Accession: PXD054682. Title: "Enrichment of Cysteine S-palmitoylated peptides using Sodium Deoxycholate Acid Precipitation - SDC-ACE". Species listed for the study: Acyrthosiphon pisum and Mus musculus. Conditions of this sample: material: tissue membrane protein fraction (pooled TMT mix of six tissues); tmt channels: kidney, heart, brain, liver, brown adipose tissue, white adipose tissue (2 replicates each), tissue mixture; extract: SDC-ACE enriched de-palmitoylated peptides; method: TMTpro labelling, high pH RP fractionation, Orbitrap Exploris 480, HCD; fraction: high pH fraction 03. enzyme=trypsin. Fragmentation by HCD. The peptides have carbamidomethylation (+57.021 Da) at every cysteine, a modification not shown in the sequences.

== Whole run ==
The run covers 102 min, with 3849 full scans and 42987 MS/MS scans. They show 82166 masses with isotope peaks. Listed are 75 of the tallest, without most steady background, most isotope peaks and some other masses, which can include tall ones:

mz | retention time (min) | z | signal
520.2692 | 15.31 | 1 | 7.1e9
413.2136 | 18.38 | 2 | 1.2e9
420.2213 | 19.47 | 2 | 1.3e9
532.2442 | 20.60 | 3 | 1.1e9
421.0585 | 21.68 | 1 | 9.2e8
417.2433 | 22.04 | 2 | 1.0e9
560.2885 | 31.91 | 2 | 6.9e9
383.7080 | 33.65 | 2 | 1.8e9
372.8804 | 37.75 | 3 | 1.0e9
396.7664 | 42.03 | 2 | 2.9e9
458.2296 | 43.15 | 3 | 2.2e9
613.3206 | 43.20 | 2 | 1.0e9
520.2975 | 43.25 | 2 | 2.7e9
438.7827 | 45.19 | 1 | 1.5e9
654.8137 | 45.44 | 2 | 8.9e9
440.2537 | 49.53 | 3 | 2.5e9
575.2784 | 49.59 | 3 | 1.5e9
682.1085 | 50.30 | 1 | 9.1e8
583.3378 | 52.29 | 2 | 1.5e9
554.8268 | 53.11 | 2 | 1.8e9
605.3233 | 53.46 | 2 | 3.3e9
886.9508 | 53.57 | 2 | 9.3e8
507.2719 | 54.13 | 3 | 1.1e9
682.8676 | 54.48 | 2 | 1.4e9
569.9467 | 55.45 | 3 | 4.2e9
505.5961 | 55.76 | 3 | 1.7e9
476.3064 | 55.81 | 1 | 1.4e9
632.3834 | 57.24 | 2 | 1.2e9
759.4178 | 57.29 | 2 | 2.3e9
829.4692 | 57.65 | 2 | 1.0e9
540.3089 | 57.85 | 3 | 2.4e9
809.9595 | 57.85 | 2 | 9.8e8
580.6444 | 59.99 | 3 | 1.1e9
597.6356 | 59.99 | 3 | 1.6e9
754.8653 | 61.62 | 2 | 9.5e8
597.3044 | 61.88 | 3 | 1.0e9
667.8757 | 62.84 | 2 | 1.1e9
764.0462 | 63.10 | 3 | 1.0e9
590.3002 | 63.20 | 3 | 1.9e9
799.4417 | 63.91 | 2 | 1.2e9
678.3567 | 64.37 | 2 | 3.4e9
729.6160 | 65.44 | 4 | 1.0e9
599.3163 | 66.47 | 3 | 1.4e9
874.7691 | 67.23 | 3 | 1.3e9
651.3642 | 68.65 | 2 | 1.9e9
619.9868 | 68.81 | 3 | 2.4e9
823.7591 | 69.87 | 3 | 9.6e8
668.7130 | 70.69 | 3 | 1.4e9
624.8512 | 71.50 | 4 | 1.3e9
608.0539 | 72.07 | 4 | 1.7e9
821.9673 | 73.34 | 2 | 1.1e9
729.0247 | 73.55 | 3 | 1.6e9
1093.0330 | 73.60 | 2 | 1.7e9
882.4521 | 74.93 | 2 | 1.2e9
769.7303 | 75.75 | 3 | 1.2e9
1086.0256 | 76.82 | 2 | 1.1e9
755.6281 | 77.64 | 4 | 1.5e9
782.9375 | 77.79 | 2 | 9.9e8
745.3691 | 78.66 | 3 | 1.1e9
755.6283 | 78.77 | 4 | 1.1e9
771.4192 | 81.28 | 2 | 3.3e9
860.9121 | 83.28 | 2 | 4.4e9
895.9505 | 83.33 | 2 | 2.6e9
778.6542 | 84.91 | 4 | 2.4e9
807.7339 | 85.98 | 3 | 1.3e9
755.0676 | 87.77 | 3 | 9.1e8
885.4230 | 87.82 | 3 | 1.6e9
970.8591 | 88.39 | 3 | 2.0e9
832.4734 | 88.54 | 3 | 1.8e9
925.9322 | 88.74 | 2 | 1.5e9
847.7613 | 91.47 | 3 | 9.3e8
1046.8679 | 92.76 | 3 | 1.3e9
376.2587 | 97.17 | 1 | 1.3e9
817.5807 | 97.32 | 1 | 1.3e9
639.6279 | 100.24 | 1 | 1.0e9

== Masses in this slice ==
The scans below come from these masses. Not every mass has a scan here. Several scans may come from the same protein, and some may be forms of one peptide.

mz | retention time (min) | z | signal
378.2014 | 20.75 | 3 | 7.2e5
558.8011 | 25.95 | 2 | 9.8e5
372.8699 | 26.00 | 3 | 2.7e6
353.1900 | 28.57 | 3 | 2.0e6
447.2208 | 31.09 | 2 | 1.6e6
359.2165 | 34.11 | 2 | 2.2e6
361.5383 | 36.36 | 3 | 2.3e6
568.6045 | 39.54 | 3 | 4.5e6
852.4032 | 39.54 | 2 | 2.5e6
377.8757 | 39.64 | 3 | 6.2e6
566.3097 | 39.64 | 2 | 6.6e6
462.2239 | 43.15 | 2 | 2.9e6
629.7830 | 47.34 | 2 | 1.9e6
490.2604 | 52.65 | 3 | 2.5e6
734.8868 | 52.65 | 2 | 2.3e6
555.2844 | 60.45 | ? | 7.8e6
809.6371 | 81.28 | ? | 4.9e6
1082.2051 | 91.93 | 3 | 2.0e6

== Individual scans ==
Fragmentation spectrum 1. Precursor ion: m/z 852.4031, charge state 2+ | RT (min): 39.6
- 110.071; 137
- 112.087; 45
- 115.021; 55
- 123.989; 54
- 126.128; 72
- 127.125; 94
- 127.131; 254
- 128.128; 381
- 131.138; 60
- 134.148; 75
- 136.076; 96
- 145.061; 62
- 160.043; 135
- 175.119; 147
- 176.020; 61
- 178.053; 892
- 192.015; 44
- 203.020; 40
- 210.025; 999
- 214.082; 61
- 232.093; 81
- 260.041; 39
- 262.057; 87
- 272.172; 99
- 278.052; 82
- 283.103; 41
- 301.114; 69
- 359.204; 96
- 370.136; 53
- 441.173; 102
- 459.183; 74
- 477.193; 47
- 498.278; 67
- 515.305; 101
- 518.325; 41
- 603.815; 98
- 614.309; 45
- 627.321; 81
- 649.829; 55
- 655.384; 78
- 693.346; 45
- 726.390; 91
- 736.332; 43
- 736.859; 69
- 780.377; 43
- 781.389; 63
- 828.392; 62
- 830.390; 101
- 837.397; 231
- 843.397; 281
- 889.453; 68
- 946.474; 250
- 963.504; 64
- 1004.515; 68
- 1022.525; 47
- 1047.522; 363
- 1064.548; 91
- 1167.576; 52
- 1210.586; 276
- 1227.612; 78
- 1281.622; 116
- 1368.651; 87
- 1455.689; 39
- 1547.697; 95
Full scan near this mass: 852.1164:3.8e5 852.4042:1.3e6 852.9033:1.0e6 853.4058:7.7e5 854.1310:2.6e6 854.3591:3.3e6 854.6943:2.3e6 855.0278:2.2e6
Candidate: SGSSSAYTGYVERSPR
P(correct): 99%
Protein: Microsomal triglyceride transfer protein large subunit (Mttp, O08601)
Peak assignments:
  1047.522 y9-NH3
  843.397 p-H2O++
  1210.586 y10-NH3
  946.474 y8-NH3
  175.119 y1
  1281.622 y11-NH3
  515.305 y4
  272.172 y2
  359.204 y3
  136.076 Imm-Y
  726.390 y6-NH3
  1064.548 y9
  1368.651 y12-NH3
  627.321 y5-NH3
  232.093 b3
  1227.612 y10
  459.183 b6-H2O
  736.859 y13++
  301.114 b4-H2O
  889.453 y7-NH3
  498.278 y4-NH3
  963.504 y8
  145.061 b2
  214.082 b3-H2O
  649.829 y11++
  477.193 b6
  112.087 Imm-R-NH3
  614.309 y10++
  693.346 y12++
  780.377 y14++
  1455.689 y13-NH3

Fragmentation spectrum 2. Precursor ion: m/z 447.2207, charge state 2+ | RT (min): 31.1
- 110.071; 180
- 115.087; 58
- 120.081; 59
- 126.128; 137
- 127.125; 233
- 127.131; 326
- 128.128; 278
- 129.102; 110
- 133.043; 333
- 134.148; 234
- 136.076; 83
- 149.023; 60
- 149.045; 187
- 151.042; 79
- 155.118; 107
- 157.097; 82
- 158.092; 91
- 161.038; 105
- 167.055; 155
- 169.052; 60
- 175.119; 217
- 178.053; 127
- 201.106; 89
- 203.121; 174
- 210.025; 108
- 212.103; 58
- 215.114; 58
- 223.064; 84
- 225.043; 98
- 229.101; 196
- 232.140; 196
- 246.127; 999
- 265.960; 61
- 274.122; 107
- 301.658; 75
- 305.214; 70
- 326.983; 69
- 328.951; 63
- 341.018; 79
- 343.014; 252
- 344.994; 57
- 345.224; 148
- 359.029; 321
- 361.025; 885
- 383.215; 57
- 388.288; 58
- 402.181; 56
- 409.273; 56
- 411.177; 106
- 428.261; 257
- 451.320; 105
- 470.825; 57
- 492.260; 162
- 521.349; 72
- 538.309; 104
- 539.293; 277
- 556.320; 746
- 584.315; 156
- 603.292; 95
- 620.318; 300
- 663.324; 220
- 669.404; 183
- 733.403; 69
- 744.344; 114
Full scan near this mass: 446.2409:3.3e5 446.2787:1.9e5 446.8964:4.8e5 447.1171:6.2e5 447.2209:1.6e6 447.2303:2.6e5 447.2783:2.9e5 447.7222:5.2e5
Candidate: CLQM[Oxidation]IGR
P(correct): 99%
Protein: F-box only protein 41 (Fbxo41, Q6NS60)
Peak assignments:
  246.127 a2
  556.320 y5-CH4SO
  133.043 a1
  620.318 y5
  428.261 y4-CH4SO
  175.119 y1
  232.140 y2
  669.404 y6-CH4SO
  492.260 y4
  345.224 y3
  274.122 b2
  603.292 y5-NH3
  158.092 y1-NH3
  733.403 y6
  215.114 y2-NH3
  402.181 b3

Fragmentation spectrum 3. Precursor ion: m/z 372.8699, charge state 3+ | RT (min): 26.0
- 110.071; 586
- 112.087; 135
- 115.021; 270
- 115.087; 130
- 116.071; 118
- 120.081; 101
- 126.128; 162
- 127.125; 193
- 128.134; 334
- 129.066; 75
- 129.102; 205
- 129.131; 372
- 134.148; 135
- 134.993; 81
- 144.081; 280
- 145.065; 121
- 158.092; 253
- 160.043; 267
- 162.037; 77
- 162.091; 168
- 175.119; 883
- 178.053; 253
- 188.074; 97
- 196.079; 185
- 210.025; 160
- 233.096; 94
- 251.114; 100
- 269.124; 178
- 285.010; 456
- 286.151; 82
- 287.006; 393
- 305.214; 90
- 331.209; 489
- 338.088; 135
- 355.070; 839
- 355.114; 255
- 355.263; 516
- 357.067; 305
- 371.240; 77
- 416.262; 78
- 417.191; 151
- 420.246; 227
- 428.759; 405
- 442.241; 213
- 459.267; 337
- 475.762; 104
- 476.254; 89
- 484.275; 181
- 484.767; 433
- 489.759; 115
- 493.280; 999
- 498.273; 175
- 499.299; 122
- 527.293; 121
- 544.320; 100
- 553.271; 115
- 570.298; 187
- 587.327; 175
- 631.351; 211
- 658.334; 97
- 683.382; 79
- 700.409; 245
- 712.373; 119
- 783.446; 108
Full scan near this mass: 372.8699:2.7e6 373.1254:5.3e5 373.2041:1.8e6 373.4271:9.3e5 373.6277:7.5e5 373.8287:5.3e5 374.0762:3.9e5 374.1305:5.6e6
Candidate: MERLQQGVR
P(correct): 99%
Protein: Excitatory amino acid transporter 1 (Slc1a3, P56564)
Peak assignments:
  493.280 y8++
  175.119 y1
  331.209 y3
  484.767 y8-NH3++
  428.759 y7++
  459.267 y4
  158.092 y1-NH3
  700.409 y6
  420.246 y7-NH3++
  442.241 y4-NH3
  570.298 y5-NH3
  484.275 y8-H2O++
  587.327 y5
  417.191 b3
  112.087 Imm-R-NH3
  527.293 internal ERLQ
  658.334 b5
  233.096 a2
  683.382 y6-NH3

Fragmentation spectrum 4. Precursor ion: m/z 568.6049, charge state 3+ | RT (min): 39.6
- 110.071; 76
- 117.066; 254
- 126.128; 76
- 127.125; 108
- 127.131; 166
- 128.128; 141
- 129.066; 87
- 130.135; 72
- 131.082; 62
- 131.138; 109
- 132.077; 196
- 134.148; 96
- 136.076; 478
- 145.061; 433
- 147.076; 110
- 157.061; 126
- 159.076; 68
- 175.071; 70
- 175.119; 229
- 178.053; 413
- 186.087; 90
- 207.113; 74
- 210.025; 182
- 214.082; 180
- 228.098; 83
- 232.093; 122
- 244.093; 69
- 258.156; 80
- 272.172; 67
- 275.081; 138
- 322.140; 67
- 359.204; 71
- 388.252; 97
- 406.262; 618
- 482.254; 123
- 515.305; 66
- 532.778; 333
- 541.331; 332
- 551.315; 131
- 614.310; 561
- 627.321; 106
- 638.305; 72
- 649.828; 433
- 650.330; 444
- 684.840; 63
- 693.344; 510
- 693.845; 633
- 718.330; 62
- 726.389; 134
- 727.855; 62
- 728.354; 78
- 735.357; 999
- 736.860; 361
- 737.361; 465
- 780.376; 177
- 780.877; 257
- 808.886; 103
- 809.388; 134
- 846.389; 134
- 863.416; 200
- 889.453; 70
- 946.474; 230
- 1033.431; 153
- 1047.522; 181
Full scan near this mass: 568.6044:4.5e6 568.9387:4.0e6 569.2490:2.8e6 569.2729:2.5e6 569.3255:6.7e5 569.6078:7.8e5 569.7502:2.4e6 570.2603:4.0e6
The same neutral mass as scan 1, in a different charge state and at about the same time. The peaks in common include scan 1's y2, y3, y4, y10++, y11++, y12++, y13++ and y14++.
Candidate: SGSSSAYTGYVERSPR
P(correct): 99%
Protein: Microsomal triglyceride transfer protein large subunit (Mttp, O08601)
Peak assignments:
  693.845 y12++ iso1
  614.310 y10++
  693.344 y12++
  136.076 Imm-Y
  737.361 y13++ iso1
  650.330 y11++ iso1
  649.828 y11++
  145.061 b2
  736.860 y13++
  532.778 y9++
  780.877 y14++ iso1
  117.066 a2
  946.474 y8-NH3
  175.119 y1
  1047.522 y9-NH3
  214.082 b3-H2O
  780.376 y14++
  726.389 y6-NH3
  809.388 y15++ iso1
  157.061 internal SS-H2O
  482.254 y8++
  232.093 b3
  147.076 internal SS-CO
  627.321 y5-NH3
  808.886 y15++
  258.156 y4++
  728.354 y13-H2O++ iso1
  359.204 y3
  889.453 y7-NH3
  175.071 internal SS
  159.076 internal SA
  272.172 y2
  322.140 internal SAY
  515.305 y4
  727.855 y13-H2O++
  131.082 internal SA-CO

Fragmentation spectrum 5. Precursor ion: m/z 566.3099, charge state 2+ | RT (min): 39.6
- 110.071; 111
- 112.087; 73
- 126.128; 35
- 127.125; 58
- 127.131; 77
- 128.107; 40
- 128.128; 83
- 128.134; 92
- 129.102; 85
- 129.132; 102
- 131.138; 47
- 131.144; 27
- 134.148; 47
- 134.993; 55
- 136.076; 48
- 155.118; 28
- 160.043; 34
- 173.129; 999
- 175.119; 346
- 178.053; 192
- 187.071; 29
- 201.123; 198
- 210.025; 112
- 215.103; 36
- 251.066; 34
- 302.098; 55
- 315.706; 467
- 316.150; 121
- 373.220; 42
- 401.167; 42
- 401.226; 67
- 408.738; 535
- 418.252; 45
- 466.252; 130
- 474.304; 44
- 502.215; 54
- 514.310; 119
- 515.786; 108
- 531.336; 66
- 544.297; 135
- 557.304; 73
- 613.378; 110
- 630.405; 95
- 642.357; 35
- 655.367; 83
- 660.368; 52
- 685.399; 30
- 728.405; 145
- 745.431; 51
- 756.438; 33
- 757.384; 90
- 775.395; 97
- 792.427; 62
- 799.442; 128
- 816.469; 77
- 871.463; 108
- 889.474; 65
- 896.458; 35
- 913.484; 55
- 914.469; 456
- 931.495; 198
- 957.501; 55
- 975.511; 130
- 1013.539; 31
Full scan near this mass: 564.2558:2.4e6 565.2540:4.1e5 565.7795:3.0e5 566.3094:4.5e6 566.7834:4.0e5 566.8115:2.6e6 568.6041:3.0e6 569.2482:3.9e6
Candidate: TVDADVLSRR
P(correct): 99%
Protein: BOS complex subunit NCLN (Ncln, Q8VCM8)
Peak assignments:
  173.129 a2
  408.738 y7++
  315.706 y5++
  914.469 y8-NH3
  175.119 y1
  931.495 y8
  201.123 b2
  728.405 y6-NH3
  466.252 y8++
  799.442 y7-NH3
  316.150 b3
  514.310 y4-NH3
  613.378 y5-NH3
  515.786 y9++
  630.405 y5
  816.469 y7
  557.304 p-H2O++
  112.087 Imm-R-NH3
  401.226 y3-NH3
  531.336 y4
  957.501 b9
  913.484 y8-H2O
  302.098 internal DAD
  502.215 b5
  745.431 y6
  418.252 y3
  401.167 internal VDAD
  373.220 y6++
  215.103 internal VD
  1013.539 y9-NH3
  187.071 internal DA

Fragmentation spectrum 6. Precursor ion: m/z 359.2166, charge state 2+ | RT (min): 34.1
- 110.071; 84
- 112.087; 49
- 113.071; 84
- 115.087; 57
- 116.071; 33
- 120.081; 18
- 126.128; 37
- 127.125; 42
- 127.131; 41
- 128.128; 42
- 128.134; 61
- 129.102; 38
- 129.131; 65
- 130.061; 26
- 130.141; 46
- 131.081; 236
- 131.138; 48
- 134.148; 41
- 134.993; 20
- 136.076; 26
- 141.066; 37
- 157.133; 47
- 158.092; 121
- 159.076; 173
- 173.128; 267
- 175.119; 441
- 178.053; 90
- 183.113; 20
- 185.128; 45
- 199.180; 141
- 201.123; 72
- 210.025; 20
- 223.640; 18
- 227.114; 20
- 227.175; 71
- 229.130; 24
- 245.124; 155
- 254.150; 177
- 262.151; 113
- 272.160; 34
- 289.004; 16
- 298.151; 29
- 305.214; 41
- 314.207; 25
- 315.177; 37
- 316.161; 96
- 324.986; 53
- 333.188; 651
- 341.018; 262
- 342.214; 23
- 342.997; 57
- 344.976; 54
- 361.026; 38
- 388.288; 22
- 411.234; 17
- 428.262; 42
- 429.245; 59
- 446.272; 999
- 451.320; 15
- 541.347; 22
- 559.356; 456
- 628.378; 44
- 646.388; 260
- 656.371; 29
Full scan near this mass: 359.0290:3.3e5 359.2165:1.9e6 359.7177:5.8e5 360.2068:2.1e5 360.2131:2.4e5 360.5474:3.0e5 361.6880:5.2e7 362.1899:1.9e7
Candidate: ASLLASR
P(correct): 95%
Protein: Bile acid-CoA:amino acid N-acyltransferase (Baat, Q91X34)
Peak assignments:
  446.272 y4
  333.188 y3
  559.356 y5
  175.119 y1
  173.128 internal SL-CO
  646.388 y6
  131.081 a2
  254.150 b3-H2O
  159.076 b2
  245.124 y2-NH3
  199.180 internal LL-CO
  158.092 y1-NH3
  262.151 y2
  316.161 y3-NH3
  201.123 internal SL
  227.175 internal LL
  429.245 y4-NH3
  112.087 Imm-R-NH3
  157.133 internal LA-CO
  185.128 internal LA
  628.378 y6-H2O
  428.262 y4-H2O
  315.177 y3-H2O
  141.066 b2-H2O
  272.160 b3
  314.207 internal SLL
  541.347 y5-H2O
  183.113 internal SL-H2O
  223.640 y4++

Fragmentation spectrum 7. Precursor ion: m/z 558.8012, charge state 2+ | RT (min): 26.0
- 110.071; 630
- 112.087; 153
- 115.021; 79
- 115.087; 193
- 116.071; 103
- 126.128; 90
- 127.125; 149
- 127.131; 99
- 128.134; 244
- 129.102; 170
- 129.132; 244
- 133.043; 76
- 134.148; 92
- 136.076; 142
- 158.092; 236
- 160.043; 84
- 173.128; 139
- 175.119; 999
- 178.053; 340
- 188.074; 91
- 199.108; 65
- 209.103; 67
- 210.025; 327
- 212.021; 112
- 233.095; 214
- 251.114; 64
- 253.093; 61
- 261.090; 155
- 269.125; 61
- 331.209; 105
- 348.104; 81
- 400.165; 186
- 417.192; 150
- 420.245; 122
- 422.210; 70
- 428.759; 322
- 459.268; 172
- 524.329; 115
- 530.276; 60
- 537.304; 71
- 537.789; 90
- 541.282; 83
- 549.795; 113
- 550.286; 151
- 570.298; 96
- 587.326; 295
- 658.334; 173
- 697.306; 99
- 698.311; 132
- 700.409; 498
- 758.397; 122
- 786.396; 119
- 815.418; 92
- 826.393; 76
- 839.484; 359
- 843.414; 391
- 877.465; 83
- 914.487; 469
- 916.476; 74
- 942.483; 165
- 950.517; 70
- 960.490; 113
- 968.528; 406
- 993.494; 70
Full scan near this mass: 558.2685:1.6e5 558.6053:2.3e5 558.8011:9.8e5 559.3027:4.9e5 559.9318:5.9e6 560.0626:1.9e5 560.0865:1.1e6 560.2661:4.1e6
Same neutral mass as scan 3, in a different charge state and at about the same time. The peaks in common include that scan's b3, b5, y1, y3, y4, y5, y6 and y7++.
Candidate: MERLQQGVR
P(correct): 99%
Protein: Excitatory amino acid transporter 1 (Slc1a3, P56564)
Peak assignments:
  175.119 y1
  700.409 y6
  914.487 a8
  968.528 y8-NH3
  843.414 b7
  839.484 y7-NH3
  428.759 y7++
  587.326 y5
  158.092 y1-NH3
  233.095 a2
  400.165 b3-NH3
  658.334 b5
  459.268 y4
  942.483 b8
  261.090 b2
  112.087 Imm-R-NH3
  550.286 p-NH3++
  417.192 b3
  420.245 y7-NH3++
  758.397 a6
  786.396 b6
  549.795 p-H2O++
  331.209 y3
  570.298 y5-NH3
  815.418 a7
  826.393 b7-NH3
  422.210 b7++
  530.276 b4

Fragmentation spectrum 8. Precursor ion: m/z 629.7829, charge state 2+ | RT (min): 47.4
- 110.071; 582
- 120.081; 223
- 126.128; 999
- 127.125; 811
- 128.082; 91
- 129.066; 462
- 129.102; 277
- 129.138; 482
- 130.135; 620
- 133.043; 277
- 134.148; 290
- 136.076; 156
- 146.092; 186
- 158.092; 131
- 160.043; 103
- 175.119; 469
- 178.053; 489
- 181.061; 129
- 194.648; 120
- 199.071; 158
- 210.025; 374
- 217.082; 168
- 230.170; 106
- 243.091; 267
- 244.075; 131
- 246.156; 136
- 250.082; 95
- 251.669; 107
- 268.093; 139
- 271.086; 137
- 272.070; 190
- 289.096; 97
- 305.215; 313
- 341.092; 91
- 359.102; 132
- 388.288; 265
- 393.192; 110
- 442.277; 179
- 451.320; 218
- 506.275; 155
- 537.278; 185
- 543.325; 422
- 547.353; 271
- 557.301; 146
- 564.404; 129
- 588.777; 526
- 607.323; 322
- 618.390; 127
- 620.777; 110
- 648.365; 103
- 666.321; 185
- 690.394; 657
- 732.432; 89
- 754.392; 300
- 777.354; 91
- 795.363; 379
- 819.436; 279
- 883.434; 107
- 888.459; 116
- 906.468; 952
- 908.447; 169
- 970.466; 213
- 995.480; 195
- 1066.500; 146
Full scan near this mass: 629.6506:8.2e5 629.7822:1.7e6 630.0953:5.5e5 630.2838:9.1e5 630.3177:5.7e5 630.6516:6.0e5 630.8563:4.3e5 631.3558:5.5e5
Candidate: QCSEFTLM[Oxidation]AR
P(correct): 99%
Protein: Syntaxin-5 (Stx5, Q8K1E0)
Peak assignments:
  906.468 y8-CH4SO
  690.394 y6-CH4SO
  175.119 y1
  543.325 y5-CH4SO
  607.323 y5
  754.392 y6
  819.436 y7-CH4SO
  133.043 Imm-C(cam)
  120.081 Imm-F
  970.466 y8
  272.070 b2-NH3
  442.277 y4-CH4SO
  506.275 y4
  1066.500 y9-CH4SO
  271.086 b2-H2O
  246.156 y2
  359.102 b3-NH3
  158.092 y1-NH3
  620.777 p-H2O++
  393.192 y3
  883.434 y7
  289.096 b2

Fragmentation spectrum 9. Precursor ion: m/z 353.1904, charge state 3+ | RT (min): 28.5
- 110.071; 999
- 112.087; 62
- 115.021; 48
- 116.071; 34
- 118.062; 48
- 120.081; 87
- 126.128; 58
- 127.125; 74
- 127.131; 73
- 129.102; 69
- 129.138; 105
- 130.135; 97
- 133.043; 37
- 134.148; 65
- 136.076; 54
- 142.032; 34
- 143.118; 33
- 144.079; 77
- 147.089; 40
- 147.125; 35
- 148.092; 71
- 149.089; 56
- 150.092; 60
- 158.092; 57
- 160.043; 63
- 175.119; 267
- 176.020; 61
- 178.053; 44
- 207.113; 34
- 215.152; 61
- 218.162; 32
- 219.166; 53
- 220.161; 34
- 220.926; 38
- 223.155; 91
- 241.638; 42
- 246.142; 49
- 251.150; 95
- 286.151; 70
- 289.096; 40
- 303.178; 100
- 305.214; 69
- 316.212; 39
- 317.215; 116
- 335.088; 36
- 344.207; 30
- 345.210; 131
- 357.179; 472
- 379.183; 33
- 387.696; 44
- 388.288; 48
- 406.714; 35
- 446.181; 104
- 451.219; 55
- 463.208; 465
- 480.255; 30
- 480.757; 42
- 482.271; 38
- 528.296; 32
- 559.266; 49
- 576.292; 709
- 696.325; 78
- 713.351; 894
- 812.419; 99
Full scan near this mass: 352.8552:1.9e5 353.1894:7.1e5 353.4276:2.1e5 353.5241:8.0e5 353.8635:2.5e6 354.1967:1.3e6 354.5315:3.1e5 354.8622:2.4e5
Candidate: KPGAQCALGR
P(correct): 50%
Protein: VPS10 domain-containing receptor SorCS3 (Sorcs3, Q8VI51), if the peptide is right
Peak assignments:
  713.351 b7
  576.292 y5
  357.179 b7++
  175.119 y1
  696.325 b7-NH3
  112.087 Imm-R-NH3
  158.092 y1-NH3
  559.266 y5-NH3
  241.638 b5++
  482.271 b5
  133.043 Imm-C(cam)

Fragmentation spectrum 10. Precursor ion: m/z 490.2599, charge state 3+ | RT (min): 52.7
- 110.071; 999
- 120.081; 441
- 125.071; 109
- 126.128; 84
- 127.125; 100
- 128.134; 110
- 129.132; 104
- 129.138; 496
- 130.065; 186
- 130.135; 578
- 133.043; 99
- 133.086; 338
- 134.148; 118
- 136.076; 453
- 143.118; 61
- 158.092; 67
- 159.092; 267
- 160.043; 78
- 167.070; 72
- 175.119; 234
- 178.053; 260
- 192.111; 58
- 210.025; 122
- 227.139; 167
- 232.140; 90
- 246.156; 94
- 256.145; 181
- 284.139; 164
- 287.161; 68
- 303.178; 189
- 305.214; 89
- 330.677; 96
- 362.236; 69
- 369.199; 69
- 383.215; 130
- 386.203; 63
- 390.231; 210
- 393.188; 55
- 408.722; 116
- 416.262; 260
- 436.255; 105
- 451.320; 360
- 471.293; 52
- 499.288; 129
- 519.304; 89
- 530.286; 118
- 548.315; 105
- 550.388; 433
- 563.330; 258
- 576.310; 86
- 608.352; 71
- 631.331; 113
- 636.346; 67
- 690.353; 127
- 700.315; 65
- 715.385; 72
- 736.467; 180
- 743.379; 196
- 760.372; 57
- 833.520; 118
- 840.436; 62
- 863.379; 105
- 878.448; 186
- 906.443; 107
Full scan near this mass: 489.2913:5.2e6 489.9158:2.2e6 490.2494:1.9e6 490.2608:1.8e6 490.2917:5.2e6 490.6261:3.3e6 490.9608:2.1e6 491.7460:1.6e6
Candidate: TNRGTVGGYFLAGR
P(correct): 99%
Protein: Sodium/glucose cotransporter 2 (Slc5a2, Q923I7)
Peak assignments:
  136.076 Imm-Y
  120.081 Imm-F
  416.262 y4
  563.330 y5
  175.119 y1
  743.379 b8
  303.178 y3
  878.448 a9
  906.443 b9
  232.140 y2
  715.385 a8
  158.092 y1-NH3
  840.436 y8

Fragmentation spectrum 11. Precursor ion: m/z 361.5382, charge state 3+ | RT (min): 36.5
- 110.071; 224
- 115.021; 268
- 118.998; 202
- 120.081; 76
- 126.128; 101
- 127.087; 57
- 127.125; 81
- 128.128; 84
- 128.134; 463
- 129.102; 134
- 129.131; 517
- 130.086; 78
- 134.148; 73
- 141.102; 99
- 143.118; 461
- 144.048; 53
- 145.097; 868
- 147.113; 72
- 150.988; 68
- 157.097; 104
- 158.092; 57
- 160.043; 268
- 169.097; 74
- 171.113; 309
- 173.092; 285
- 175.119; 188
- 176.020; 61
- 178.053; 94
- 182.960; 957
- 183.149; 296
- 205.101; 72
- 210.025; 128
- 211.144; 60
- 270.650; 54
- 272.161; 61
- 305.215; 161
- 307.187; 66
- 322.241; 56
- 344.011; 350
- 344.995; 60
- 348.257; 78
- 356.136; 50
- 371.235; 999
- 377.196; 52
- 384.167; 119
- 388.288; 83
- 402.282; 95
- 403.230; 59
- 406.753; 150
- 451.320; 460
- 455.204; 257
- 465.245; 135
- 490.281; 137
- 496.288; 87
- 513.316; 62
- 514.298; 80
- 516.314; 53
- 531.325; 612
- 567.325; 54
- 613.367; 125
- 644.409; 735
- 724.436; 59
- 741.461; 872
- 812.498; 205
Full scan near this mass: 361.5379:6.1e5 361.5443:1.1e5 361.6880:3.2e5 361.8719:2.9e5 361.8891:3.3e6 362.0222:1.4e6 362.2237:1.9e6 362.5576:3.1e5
Candidate: no peptide assigned
Some peaks fit a peptide that may have been co-isolated: TAVAPIERVK, 3+, precursor 361.89. Ions: y1 147.113, b2 173.092, b3 272.161, y3 402.282, y4 531.325, y5 644.409, y6 741.461, y7 812.498

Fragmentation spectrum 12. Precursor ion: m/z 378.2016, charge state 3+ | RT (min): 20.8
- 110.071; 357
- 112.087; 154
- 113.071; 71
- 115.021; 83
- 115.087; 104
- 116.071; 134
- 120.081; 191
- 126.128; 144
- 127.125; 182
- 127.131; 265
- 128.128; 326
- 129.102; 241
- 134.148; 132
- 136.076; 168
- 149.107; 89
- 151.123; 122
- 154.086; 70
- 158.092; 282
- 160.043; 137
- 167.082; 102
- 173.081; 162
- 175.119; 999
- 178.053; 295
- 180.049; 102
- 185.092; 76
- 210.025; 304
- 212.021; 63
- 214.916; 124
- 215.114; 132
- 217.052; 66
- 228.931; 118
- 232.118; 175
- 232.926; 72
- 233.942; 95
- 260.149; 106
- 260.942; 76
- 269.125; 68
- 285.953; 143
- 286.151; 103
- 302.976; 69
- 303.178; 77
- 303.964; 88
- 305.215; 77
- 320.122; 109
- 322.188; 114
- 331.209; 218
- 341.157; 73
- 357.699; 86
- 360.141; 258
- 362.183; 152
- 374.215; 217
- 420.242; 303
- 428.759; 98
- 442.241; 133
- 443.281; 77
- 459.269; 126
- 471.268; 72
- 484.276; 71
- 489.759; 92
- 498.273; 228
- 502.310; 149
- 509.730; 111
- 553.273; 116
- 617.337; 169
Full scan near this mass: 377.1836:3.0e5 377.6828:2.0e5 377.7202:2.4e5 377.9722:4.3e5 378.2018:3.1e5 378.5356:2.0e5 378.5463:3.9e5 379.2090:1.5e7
Relative to scan 3, the neutral mass is about 16.00 Da heavier. Recurring here: scan 3's y1, y3, y4 and y7++.
Candidate: M[Oxidation]ERLQQGVR
P(correct): 99%
Protein: Excitatory amino acid transporter 1 (Slc1a3, P56564)
Peak assignments:
  175.119 y1
  420.242 y7-NH3++
  158.092 y1-NH3
  331.209 y3
  112.087 Imm-R-NH3
  442.241 y4-NH3
  459.269 y4
  428.759 y7++
  484.276 y8-H2O++

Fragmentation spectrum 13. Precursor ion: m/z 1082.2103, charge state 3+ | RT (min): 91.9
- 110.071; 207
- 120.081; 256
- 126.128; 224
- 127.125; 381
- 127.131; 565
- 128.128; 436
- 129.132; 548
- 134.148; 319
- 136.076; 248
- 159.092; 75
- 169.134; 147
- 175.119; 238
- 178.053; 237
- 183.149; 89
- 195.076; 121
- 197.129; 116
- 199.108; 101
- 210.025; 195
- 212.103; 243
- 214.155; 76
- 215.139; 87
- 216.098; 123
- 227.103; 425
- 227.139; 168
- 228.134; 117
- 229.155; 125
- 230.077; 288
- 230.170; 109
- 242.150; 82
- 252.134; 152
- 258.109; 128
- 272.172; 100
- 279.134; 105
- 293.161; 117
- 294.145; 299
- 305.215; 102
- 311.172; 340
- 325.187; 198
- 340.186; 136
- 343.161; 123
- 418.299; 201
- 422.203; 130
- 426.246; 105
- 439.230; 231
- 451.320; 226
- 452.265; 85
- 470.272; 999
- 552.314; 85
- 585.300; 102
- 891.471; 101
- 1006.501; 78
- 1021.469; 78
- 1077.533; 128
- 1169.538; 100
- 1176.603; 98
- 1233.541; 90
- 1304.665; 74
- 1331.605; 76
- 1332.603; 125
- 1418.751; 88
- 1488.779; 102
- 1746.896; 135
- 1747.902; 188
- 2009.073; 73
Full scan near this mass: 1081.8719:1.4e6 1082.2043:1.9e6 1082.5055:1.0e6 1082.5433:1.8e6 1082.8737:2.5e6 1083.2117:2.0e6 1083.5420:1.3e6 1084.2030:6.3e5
Candidate: NPVQISQEQLLALETALYFTHM[Oxidation]DDPTPR at M+1
P(correct): 90%
Protein: Carbonic anhydrase 12 (Ca12, Q8CI85)
Peak assignments:
  470.272 y4
  311.172 b3
  294.145 b3-NH3
  120.081 Imm-F
  136.076 Imm-Y
  212.103 b2
  175.119 y1
  439.230 b4
  110.071 Imm-H
  325.187 internal PVQ
  422.203 b4-NH3
  1332.603 y11-CH4SO iso1
  195.076 b2-NH3
  293.161 b3-H2O
  585.300 y5
  272.172 y2
  452.265 y4-H2O
  552.314 b5
  1006.501 b9-H2O
  1021.469 y9-CH4SO
  1331.605 y11-CH4SO

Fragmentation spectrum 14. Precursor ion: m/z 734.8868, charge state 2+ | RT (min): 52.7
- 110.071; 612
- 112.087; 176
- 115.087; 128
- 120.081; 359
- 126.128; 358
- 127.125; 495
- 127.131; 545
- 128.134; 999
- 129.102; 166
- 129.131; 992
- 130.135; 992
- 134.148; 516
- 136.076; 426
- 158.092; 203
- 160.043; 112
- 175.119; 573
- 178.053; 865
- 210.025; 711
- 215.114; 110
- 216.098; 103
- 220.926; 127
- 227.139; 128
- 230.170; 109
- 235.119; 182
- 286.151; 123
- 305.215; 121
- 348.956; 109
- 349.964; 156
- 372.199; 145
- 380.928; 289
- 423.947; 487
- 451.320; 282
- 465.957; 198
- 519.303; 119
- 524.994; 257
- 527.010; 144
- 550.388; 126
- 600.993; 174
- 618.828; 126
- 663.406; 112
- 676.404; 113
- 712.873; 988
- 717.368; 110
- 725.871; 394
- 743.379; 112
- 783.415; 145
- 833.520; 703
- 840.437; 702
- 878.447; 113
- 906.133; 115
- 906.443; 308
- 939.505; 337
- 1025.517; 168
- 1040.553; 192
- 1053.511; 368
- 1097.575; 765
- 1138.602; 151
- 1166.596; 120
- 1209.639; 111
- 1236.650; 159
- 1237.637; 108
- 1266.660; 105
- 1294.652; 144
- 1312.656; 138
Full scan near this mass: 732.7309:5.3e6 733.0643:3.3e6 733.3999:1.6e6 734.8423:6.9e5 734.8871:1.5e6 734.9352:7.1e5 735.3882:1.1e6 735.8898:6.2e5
Same neutral mass as scan 10, in a different charge state and at about the same time. Shared peaks include that scan's b8, b9, y1 and y8.
Candidate: TNRGTVGGYFLAGR
P(correct): 99%
Protein: Sodium/glucose cotransporter 2 (Slc5a2, Q923I7)
Peak assignments:
  1097.575 y11
  840.437 y8
  175.119 y1
  136.076 Imm-Y
  1053.511 b10
  120.081 Imm-F
  939.505 y9
  906.443 b9
  158.092 y1-NH3
  1040.553 y10
  112.087 Imm-R-NH3
  1025.517 a10
  1236.650 y12-NH3
  1138.602 a11
  783.415 y7
  372.199 b3
  1294.652 b13
  618.828 y12-NH3++
  286.151 y3-NH3
  1166.596 b11
  878.447 a9
  743.379 b8
  1209.639 a12
  215.114 y2-NH3
  1237.637 b12
  1266.660 a13
  216.098 b2

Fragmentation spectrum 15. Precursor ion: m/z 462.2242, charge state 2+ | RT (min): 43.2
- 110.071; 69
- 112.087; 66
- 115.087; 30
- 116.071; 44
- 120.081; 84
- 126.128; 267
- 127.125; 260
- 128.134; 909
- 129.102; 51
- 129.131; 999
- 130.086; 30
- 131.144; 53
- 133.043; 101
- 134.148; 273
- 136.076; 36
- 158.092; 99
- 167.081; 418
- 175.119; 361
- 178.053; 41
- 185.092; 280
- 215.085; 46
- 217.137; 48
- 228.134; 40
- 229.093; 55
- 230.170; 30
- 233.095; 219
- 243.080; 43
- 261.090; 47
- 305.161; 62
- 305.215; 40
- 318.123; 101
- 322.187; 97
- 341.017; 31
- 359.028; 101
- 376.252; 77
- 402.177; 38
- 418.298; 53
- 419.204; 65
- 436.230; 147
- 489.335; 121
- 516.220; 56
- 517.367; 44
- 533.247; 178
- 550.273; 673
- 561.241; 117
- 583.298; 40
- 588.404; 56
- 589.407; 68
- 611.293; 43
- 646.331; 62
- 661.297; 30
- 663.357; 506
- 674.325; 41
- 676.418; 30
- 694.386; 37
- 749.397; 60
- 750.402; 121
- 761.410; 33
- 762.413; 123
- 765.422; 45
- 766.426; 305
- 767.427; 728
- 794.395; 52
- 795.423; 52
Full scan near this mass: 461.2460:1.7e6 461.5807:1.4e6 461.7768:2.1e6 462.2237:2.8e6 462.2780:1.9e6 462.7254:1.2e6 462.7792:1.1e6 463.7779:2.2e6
Candidate: EMINNFR
P(correct): 99%
Protein: Carbonic anhydrase 12 (Ca12, Q8CI85)
Peak assignments:
  550.273 y4
  663.357 y5
  175.119 y1
  233.095 a2
  533.247 y4-NH3
  436.230 y3
  158.092 y1-NH3
  322.187 y2
  120.081 Imm-F
  112.087 Imm-R-NH3
  419.204 y3-NH3
  305.161 y2-NH3
  646.331 y5-NH3
  794.395 y6
  261.090 b2
  243.080 b2-H2O

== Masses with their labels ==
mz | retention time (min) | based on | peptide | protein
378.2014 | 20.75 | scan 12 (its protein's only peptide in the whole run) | M[Oxidation]ERLQQGVR | Slc1a3 (rests on one peptide)
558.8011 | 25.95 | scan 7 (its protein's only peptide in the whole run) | MERLQQGVR | Slc1a3 (rests on one peptide)
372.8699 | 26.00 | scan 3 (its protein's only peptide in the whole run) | MERLQQGVR | Slc1a3 (rests on one peptide)
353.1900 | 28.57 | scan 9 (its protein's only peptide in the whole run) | KPGAQCALGR (uncertain) | Sorcs3, if the peptide is right (rests on one peptide)
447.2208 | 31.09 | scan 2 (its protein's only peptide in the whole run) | CLQM[Oxidation]IGR | Fbxo41 (rests on one peptide)
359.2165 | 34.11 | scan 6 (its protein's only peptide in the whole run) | ASLLASR | Baat (rests on one peptide)
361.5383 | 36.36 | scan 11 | unassigned | -
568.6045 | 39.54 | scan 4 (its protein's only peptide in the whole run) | SGSSSAYTGYVERSPR | Mttp (rests on one peptide)
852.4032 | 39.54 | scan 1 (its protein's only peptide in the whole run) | SGSSSAYTGYVERSPR | Mttp (rests on one peptide)
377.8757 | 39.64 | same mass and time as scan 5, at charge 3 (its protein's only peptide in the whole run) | TVDADVLSRR | Ncln (rests on one peptide)
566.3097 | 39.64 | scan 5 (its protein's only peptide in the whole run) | TVDADVLSRR | Ncln (rests on one peptide)
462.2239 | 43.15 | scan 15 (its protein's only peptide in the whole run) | EMINNFR | Ca12 (rests on one peptide)
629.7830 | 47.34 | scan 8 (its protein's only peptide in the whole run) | QCSEFTLM[Oxidation]AR | Stx5 (rests on one peptide)
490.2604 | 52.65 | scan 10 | TNRGTVGGYFLAGR | Slc5a2
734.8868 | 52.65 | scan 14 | TNRGTVGGYFLAGR | Slc5a2
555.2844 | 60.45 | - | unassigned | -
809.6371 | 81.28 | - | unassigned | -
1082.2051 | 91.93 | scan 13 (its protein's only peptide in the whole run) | NPVQISQEQLLALETALYFTHM[Oxidation]DDPTPR at M+1 | Ca12 (rests on one peptide)

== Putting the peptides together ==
- Scans 13 and 15: 2 peptides of Carbonic anhydrase 12 (Ca12, Q8CI85). These scans cover residues 242-276 of its 354 residues.